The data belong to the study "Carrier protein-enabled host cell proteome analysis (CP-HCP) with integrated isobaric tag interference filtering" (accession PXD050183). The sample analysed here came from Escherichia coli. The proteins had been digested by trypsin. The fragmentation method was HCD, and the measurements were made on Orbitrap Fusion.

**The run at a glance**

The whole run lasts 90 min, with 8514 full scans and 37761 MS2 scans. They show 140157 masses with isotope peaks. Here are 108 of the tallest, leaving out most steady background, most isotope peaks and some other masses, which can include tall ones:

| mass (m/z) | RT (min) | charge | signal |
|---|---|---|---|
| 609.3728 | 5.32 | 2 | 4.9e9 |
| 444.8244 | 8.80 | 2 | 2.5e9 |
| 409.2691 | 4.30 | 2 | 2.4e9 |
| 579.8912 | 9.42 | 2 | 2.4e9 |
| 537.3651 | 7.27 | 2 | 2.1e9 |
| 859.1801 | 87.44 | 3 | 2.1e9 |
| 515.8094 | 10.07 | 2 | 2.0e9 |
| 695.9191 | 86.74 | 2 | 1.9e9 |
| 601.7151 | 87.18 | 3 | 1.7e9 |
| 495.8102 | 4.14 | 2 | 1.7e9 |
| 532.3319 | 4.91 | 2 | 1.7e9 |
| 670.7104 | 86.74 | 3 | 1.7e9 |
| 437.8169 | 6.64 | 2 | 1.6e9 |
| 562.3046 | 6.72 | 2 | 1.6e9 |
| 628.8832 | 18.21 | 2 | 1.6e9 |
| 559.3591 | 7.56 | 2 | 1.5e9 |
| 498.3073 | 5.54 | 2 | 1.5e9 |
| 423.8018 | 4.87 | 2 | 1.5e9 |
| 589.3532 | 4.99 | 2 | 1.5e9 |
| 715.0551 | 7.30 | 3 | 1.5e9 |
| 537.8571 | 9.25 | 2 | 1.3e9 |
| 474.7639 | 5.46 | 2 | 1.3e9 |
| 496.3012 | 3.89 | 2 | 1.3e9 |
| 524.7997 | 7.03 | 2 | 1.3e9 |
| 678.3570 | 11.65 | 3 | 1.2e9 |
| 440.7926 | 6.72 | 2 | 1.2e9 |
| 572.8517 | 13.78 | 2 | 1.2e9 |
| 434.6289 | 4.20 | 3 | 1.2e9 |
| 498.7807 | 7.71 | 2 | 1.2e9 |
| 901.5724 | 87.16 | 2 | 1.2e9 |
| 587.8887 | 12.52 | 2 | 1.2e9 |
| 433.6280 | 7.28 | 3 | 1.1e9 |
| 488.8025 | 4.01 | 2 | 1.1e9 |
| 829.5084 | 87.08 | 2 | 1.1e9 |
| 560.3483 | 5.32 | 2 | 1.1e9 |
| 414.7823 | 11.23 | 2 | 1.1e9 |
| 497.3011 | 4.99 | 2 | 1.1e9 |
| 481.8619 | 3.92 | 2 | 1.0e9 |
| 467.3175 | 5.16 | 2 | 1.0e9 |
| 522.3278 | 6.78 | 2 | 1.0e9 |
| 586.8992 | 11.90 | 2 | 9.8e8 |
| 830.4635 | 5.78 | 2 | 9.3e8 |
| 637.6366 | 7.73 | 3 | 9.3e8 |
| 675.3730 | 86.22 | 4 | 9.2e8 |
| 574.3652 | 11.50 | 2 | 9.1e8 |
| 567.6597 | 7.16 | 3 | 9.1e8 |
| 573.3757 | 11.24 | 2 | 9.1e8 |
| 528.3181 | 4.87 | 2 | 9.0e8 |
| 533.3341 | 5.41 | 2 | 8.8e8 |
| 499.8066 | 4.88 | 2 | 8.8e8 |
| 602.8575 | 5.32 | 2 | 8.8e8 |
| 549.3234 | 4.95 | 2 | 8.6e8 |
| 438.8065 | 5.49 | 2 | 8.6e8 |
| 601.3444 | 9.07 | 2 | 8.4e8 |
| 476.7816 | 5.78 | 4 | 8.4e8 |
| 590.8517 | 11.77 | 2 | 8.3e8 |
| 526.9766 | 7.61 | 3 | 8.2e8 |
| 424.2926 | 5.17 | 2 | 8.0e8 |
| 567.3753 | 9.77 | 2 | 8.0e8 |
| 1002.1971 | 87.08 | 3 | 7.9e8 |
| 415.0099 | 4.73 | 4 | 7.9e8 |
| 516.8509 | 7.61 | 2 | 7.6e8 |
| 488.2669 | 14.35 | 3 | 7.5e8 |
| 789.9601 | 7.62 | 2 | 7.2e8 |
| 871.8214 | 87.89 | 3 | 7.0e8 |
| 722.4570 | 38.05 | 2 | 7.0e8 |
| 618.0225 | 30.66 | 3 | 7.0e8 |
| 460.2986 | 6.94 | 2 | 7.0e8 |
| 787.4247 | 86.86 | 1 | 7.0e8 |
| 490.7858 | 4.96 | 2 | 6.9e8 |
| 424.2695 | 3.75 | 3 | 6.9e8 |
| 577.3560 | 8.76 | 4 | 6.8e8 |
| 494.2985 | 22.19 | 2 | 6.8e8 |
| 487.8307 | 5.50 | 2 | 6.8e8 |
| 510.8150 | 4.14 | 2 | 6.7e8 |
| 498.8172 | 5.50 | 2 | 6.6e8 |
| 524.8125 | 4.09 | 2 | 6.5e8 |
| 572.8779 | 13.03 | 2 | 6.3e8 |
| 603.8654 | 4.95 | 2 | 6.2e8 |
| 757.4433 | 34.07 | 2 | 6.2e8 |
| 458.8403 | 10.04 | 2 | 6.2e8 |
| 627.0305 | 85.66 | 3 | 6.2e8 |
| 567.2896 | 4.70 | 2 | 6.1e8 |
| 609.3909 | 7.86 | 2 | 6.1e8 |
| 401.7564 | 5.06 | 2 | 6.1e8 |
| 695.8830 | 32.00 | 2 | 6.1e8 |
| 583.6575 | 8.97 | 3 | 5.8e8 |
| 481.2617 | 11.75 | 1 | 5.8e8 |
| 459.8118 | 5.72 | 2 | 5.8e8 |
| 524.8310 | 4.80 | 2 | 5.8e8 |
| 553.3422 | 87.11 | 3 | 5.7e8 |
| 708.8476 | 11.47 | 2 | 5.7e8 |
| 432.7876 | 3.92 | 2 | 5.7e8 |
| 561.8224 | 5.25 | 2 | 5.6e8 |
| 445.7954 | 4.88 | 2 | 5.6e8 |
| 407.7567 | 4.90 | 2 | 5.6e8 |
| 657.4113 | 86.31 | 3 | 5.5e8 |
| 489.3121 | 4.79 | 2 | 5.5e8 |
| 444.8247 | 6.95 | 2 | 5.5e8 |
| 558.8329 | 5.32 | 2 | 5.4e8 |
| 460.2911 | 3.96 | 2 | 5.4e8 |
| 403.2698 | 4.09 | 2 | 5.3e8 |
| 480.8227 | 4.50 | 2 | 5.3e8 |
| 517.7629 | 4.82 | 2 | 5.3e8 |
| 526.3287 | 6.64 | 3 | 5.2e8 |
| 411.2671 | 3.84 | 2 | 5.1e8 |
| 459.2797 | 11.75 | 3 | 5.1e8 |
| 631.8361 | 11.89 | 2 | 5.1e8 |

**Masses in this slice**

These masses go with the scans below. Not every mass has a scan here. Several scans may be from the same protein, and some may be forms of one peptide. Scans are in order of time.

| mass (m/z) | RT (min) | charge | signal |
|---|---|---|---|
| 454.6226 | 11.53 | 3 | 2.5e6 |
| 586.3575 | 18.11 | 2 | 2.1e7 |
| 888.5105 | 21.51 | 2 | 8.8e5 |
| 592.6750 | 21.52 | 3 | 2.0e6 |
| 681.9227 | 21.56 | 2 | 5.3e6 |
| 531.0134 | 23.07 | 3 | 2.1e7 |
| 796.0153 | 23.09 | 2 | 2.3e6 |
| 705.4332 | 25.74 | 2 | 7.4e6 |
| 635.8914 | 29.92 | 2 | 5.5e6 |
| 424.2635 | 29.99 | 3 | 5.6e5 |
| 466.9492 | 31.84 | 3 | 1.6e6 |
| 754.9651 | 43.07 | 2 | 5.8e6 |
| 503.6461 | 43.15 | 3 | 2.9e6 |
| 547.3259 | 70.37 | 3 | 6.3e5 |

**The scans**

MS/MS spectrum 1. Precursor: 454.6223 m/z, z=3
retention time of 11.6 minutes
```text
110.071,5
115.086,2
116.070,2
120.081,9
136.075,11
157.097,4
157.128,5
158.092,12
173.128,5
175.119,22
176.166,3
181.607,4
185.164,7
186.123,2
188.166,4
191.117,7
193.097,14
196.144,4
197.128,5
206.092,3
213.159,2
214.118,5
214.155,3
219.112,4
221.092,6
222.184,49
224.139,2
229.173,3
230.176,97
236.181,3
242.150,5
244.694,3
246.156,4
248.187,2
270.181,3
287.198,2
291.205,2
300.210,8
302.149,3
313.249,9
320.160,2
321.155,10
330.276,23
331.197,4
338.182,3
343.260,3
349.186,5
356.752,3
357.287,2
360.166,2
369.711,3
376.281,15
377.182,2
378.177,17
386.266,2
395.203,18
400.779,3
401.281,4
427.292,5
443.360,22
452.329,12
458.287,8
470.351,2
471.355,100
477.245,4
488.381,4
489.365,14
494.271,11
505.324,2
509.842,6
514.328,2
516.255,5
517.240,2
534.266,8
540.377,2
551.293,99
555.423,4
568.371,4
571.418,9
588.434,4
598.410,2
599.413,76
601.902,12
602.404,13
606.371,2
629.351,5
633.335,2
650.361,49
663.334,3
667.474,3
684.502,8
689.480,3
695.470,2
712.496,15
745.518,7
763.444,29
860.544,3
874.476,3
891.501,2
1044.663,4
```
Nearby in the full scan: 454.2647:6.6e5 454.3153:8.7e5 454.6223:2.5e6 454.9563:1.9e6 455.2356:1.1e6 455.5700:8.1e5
Suggested sequence: K(tmt)LQLVGVGYR
Chance of being right: 95%
Identified fragments:
- y1, 175.119
- y2, 338.182
- y3, 395.203
- y4, 494.271
- y5, 551.293
- y6, 650.361
- y7, 763.444
- y8, 891.501
- b2^2, 236.181
- b3, 599.413
- b3^2, 300.210
- b4, 712.496
- b4^2, 356.752
- y1-NH3, 158.092
- y2-NH3, 321.155
- y3-NH3, 378.177
- y4-NH3, 477.245
- y5-NH3, 534.266
- y6-NH3, 633.335
- y8-NH3, 874.476
- b3-H2O^2, 291.205
- b4-NH3, 695.470
- a3, 571.418
- int VG, 157.097
- int LV-CO, 185.164
- int GY-CO, 193.097
- int LV, 213.159
- int GVG, 214.118
- int LQ-CO, 214.155
- int GY, 221.092
- int LQ, 242.150
- int LVG, 270.181
- int VGY, 320.160
- int GVGY, 377.182
- imm. Y, 136.075

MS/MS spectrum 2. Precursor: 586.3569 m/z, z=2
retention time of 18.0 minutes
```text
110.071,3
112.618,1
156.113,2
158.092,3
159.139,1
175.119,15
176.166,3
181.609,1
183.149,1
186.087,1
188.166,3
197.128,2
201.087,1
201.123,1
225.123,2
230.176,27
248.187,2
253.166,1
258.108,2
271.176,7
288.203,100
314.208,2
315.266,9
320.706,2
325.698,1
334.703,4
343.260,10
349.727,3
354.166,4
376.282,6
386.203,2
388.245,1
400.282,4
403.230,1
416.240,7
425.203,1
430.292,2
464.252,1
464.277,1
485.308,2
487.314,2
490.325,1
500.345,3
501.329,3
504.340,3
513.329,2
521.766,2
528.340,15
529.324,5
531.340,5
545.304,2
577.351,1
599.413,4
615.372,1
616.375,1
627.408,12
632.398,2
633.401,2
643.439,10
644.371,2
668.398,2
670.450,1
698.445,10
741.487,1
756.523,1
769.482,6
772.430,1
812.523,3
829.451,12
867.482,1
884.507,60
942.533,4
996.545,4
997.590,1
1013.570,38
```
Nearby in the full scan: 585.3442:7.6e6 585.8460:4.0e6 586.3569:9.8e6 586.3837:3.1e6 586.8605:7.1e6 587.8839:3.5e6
Suggested sequence: (tmt)-IGQVAADLR
Chance of being right: 99%
Identified fragments:
- y1, 175.119
- y2, 288.203
- y3, 403.230
- y5, 545.304
- y6, 644.371
- y7, 772.430
- y8, 829.451
- b1, 343.260
- b2, 400.282
- b3, 528.340
- b4, 627.408
- b5, 698.445
- b6, 769.482
- b7, 884.507
- b8, 997.590
- y1-NH3, 158.092
- y2-NH3, 271.176
- y3-NH3, 386.203
- b7-NH3, 867.482
- a1, 315.266
- a3, 500.345
- a4, 599.413
- a5, 670.450
- a6, 741.487
- precursor-H2O^2, 577.351
- int GQ, 186.087
- int AAD, 258.108

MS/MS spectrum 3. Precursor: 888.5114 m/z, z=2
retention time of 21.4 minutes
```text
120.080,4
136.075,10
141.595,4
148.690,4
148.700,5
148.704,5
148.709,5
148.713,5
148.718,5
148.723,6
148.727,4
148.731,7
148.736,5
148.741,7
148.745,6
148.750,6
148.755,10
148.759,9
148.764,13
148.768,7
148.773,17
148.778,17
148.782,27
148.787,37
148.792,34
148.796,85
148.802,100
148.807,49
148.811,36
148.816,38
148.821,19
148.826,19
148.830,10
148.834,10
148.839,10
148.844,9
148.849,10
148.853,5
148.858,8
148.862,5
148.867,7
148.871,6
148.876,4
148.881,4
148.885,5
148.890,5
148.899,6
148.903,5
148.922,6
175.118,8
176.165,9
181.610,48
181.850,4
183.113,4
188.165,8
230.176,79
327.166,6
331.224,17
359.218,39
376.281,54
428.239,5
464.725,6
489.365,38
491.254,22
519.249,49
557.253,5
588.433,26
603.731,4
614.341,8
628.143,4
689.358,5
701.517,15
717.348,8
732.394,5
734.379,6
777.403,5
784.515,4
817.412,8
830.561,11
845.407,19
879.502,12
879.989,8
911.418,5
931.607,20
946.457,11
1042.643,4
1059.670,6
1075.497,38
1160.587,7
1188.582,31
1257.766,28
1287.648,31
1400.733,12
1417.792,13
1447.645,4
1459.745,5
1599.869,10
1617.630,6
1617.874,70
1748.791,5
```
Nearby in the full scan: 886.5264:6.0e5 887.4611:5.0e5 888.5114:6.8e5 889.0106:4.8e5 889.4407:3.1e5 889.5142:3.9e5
Suggested sequence: (tmt)-EC(cam)PTQTEIVLK(tmt)
Chance of being right: 99%
Identified fragments:
- y1, 376.281
- y2, 489.365
- y3, 588.433
- y4, 701.517
- y5, 830.561
- y6, 931.607
- y7, 1059.670
- y9, 1257.766
- y10, 1417.792
- b1, 359.218
- b2, 519.249
- b4, 717.348
- b5, 845.407
- b6, 946.457
- b7, 1075.497
- b8, 1188.582
- b9, 1287.648
- b10, 1400.733
- y7-NH3, 1042.643
- a1, 331.224
- a2, 491.254
- a4, 689.358
- a5, 817.412
- a8, 1160.587
- precursor-H2O^2, 879.502
- precursor-NH3^2, 879.989
- int PTQ, 327.166

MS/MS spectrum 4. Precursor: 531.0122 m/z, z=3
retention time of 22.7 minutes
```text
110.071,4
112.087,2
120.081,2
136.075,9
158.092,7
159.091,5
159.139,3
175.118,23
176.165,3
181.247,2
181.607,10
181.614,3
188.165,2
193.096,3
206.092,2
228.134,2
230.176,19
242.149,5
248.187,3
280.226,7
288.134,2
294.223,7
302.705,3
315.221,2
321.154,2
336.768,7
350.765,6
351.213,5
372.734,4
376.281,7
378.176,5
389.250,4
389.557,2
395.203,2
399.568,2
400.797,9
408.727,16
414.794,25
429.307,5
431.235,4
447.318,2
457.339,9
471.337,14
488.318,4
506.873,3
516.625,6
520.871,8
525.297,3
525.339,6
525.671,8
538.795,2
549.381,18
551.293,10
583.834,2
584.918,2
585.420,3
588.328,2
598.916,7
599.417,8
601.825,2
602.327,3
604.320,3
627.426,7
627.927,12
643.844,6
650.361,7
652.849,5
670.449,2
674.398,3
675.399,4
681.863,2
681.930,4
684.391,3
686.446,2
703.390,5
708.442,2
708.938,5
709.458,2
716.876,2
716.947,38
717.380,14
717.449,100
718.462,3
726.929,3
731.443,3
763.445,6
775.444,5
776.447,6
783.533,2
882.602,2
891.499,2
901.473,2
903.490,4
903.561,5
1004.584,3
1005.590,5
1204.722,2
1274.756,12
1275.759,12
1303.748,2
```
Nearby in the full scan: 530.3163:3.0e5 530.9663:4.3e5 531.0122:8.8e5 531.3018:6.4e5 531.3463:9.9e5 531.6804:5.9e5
Against scan 1, the neutral mass is about 229.17 Da heavier. The peaks in common include scan 1's y1, y3, y5, y6, y7 and y8. Moved by the same mass, divided by the ion's charge: scan 1's b2^2 to 350.765, b3^2 to 414.794, b4^2 to 471.337.
Suggested sequence: (tmt)-K(tmt)LQLVGVGYR
Chance of being right: 99%
Identified fragments:
- y1, 175.118
- y3, 395.203
- y5, 551.293
- y6, 650.361
- y7, 763.445
- y8, 891.499
- y9, 1004.584
- b1^2, 294.223
- b2^2, 350.765
- b3^2, 414.794
- b4^2, 471.337
- b5^2, 520.871
- b6^2, 549.381
- b7^2, 598.916
- b8^2, 627.426
- y1-NH3, 158.092
- y2-NH3, 321.154
- y3-NH3, 378.176
- precursor-NH3^3, 525.339
- imm. R-NH3, 112.087
- imm. Y, 136.075
- precursor-NH3^3 M+1, 525.671
- b7^2 M+1, 599.417

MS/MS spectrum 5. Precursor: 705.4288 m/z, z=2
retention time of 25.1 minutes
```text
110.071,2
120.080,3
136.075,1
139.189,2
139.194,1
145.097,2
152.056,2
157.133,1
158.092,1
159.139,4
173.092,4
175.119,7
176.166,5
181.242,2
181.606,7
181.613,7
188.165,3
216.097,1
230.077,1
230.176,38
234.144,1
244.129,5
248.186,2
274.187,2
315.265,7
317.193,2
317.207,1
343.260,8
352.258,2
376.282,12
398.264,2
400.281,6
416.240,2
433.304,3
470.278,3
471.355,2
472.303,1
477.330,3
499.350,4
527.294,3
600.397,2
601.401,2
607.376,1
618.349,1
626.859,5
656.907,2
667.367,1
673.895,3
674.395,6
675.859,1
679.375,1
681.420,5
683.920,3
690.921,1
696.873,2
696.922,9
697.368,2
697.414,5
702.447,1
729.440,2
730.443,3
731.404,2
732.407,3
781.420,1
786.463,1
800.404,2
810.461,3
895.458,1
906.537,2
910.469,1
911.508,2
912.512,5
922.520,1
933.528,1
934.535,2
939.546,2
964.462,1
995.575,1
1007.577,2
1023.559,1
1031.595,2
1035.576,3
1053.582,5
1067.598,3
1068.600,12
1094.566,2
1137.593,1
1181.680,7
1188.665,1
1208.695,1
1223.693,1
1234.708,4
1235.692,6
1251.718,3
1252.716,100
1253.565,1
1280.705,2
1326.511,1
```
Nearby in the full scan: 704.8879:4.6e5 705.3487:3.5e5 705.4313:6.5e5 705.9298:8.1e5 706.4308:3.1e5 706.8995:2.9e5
Suggested sequence: (tmt)-IGVTEGFTK(tmt)
Chance of being right: 99%
Identified fragments:
- y1, 376.282
- y2, 477.330
- y4, 681.420
- y5, 810.461
- y6, 911.508
- y8, 1067.598
- b1, 343.260
- b2, 400.281
- b3, 499.350
- b4, 600.397
- b5, 729.440
- b6, 786.463
- b7, 933.528
- y3-NH3, 607.376
- a1, 315.265
- a3, 471.355
- precursor-NH3^2, 696.922
- imm. F, 120.080

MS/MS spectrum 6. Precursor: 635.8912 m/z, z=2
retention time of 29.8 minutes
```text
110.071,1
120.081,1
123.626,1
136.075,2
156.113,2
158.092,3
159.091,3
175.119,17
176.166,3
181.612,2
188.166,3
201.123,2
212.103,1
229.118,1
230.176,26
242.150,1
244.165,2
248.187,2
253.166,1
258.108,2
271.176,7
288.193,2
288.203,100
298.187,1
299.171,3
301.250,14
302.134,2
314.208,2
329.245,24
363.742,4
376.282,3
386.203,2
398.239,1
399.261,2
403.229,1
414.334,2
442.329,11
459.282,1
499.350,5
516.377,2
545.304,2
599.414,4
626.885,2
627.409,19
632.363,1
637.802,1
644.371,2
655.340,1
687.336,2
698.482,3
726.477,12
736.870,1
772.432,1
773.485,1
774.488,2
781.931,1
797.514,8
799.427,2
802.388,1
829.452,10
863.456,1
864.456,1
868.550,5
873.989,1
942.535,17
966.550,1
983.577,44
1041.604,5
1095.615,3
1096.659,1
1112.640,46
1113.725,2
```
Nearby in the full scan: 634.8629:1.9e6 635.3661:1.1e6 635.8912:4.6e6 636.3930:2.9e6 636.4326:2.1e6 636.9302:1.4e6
Against scan 2, this peptide measures about 99.07 Da heavier. Recurring here: scan 2's y1, y2, y3, y5, y6, y7 and y8. Shifted by that mass: that scan's b1 to 442.329 (b2 here), b2 to 499.350 (b3 here), b3 to 627.409 (b4 here), b4 to 726.477 (b5 here), b5 to 797.514 (b6 here).
Suggested sequence: (tmt)-VIGQVAADLR
Chance of being right: 99%
Identified fragments:
- y1, 175.119
- y2, 288.203
- y3, 403.229
- y5, 545.304
- y6, 644.371
- y7, 772.432
- y8, 829.452
- y9, 942.535
- b1, 329.245
- b2, 442.329
- b3, 499.350
- b4, 627.409
- b5, 726.477
- b6, 797.514
- b7, 868.550
- b8, 983.577
- b9, 1096.659
- y1-NH3, 158.092
- y2-NH3, 271.176
- y3-NH3, 386.203
- b8-NH3, 966.550
- a1, 301.250
- a2, 414.334
- a4, 599.414
- a5, 698.482
- precursor-H2O^2, 626.885
- int DL-CO, 201.123
- int DL, 229.118
- int VAA, 242.150
- int AAD, 258.108
- int IGQ, 299.171
- int IGQV, 398.239

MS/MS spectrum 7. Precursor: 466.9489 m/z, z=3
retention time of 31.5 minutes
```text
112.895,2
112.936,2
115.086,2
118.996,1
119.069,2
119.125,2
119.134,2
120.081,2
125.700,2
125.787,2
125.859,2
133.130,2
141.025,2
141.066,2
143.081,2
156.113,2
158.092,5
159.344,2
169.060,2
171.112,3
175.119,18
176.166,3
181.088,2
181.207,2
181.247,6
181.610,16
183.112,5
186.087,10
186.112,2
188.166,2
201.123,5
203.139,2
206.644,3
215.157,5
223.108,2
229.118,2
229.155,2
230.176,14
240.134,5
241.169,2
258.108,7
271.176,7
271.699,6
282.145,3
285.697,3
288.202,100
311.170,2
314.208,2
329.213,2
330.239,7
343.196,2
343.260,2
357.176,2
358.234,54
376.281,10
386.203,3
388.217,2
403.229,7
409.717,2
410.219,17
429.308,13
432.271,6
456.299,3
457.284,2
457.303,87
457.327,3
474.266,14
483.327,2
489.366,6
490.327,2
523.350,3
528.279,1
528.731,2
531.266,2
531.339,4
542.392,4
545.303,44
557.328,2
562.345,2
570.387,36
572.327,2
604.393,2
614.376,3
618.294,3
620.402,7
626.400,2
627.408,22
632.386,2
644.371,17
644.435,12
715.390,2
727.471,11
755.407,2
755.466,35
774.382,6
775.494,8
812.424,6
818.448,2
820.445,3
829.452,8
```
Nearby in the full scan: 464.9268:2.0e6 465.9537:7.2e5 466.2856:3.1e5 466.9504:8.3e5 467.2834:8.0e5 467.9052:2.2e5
Compared with scan 6, this peptide measures about 128.06 Da heavier. Recurring here: that scan's y1, y2, y3, y5, y6 and y8. Shifted by that mass: scan 6's b2 to 570.387 (b3 here), b3 to 627.408 (b4 here), b4 to 755.466 (b5 here).
Suggested sequence: (tmt)-QVIGQVAADLR
Chance of being right: 99%
Identified fragments:
- y1, 175.119
- y2, 288.202
- y3, 403.229
- y4, 474.266
- y5, 545.303
- y6, 644.371
- y8, 829.452
- b3, 570.387
- b4, 627.408
- b5, 755.466
- y1-NH3, 158.092
- y2-NH3, 271.176
- y3-NH3, 386.203
- y5-NH3, 528.279
- y7-NH3, 755.407
- y8-NH3, 812.424
- int AA-CO, 115.086
- int AA, 143.081
- int IG, 171.112
- int GQ, 186.087
- int DL-CO, 201.123
- int DL, 229.118
- int AAD, 258.108
- int VAAD, 357.176

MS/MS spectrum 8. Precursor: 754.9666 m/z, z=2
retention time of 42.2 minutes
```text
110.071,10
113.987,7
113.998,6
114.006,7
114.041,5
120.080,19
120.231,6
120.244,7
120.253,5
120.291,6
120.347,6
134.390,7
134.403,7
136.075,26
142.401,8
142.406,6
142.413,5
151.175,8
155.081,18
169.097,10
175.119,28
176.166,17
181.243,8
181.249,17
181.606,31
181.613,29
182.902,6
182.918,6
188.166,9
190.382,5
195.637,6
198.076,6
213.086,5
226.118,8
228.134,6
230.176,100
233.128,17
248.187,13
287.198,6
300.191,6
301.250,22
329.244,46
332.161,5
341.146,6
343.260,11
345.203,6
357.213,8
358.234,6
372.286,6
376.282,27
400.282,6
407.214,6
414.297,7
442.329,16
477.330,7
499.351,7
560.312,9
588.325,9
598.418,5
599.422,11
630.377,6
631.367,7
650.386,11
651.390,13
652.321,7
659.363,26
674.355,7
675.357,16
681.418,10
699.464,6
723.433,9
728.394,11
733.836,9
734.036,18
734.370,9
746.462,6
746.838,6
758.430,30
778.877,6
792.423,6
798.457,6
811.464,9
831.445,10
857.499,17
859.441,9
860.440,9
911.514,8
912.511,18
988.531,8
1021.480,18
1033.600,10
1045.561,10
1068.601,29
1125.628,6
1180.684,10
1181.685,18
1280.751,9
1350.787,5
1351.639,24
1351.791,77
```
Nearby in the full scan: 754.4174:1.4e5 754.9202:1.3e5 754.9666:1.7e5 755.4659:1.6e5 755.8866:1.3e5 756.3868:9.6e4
Against scan 5, the neutral mass is about 99.08 Da heavier. Recurring here: scan 5's y1, y2, y4 and y6. Moved by the same mass: scan 5's b1 to 442.329 (b2 here), b2 to 499.351 (b3 here), b3 to 598.418 (b4 here), b4 to 699.464 (b5 here).
Suggested sequence: (tmt)-VIGVTEGFTK(tmt)
Chance of being right: 90%
Identified fragments:
- y1, 376.282
- y2, 477.330
- y4, 681.418
- y6, 911.514
- y9, 1180.684
- b1, 329.244
- b2, 442.329
- b3, 499.351
- b4, 598.418
- b5, 699.464
- a1, 301.250
- precursor-NH3^2, 746.462
- imm. F, 120.080

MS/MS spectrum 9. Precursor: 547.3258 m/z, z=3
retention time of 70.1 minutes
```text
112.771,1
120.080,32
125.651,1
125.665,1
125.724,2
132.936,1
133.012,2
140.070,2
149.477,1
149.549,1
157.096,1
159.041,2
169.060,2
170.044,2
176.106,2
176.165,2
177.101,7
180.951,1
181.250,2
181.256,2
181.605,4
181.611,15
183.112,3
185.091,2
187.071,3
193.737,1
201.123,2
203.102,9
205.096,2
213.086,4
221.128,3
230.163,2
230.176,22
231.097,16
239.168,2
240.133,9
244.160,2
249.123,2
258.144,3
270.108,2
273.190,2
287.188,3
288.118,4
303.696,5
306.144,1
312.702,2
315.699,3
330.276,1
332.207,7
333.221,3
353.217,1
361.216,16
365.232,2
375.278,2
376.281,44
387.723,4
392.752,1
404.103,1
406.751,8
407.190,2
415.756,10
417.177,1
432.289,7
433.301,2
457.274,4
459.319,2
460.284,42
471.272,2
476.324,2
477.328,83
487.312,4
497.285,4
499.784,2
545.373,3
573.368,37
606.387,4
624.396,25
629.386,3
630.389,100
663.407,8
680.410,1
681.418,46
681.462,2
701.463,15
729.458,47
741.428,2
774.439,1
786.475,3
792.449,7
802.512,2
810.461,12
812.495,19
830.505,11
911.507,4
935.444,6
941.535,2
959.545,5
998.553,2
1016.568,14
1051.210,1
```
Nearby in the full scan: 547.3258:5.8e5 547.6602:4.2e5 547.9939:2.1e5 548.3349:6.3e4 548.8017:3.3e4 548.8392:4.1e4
Compared with scan 8, this peptide measures about 131.04 Da heavier. The peaks in common include that scan's y1, y2, y4 and y6. Moved by the same mass: scan 8's b1 to 460.284 (b2 here), b2 to 573.368 (b3 here), b3 to 630.389 (b4 here), b4 to 729.458 (b5 here), b5 to 830.505 (b6 here).
Suggested sequence: (tmt)-MVIGVTEGFTK(tmt)
Chance of being right: 99%
Identified fragments:
- y1, 376.281
- y2, 477.328
- y2^2, 239.168
- y3, 624.396
- y3^2, 312.702
- y4, 681.418
- y5, 810.461
- y6, 911.507
- b1, 361.216
- b2, 460.284
- b3, 573.368
- b4, 630.389
- b5, 729.458
- b6, 830.505
- b7, 959.545
- b8, 1016.568
- y2-H2O, 459.319
- y2-H2O^2, 230.163
- y3-H2O, 606.387
- y3-H2O^2, 303.696
- y4-H2O, 663.407
- y4-H2O^2, 332.207
- y5-H2O, 792.449
- y7-NH3^2, 497.285
- b6-H2O, 812.495
- b7-H2O, 941.535
- b8-H2O, 998.553
- a1, 333.221
- a2, 432.289
- a3, 545.373
- a5, 701.463
- a6, 802.512
- int GV, 157.096
- int EG-H2O, 169.060
- int EG, 187.071
- int GFT, 306.144
- imm. F, 120.080

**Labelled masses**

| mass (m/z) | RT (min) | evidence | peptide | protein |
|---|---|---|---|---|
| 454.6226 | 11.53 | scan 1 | K(tmt)LQLVGVGYR | rplF |
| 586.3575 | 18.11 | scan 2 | (tmt)-IGQVAADLR | rplF |
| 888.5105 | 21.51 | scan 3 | (tmt)-EC(cam)PTQTEIVLK(tmt) | rplF |
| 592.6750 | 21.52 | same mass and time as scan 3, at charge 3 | (tmt)-EC(cam)PTQTEIVLK(tmt) | rplF |
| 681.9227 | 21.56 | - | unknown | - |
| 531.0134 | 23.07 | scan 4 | (tmt)-K(tmt)LQLVGVGYR | rplF |
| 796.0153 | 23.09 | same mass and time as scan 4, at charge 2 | (tmt)-K(tmt)LQLVGVGYR | rplF |
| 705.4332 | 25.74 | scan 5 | (tmt)-IGVTEGFTK(tmt) | rplF |
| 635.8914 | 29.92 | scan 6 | (tmt)-VIGQVAADLR | rplF |
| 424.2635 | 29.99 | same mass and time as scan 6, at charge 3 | (tmt)-VIGQVAADLR | rplF |
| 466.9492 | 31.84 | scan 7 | (tmt)-QVIGQVAADLR | rplF |
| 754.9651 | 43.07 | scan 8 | (tmt)-VIGVTEGFTK(tmt) | rplF |
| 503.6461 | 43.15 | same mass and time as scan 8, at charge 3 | (tmt)-VIGVTEGFTK(tmt) | rplF |
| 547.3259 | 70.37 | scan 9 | (tmt)-MVIGVTEGFTK(tmt) | rplF |

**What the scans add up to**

- Scans 1, 2, 3, 4, 5, 6, 7, 8 and 9: 8 peptides of Large ribosomal subunit protein uL6 (rplF, P0AG57). These scans cover residues 75-95, 124-134 and 139-149 of its 177 residues.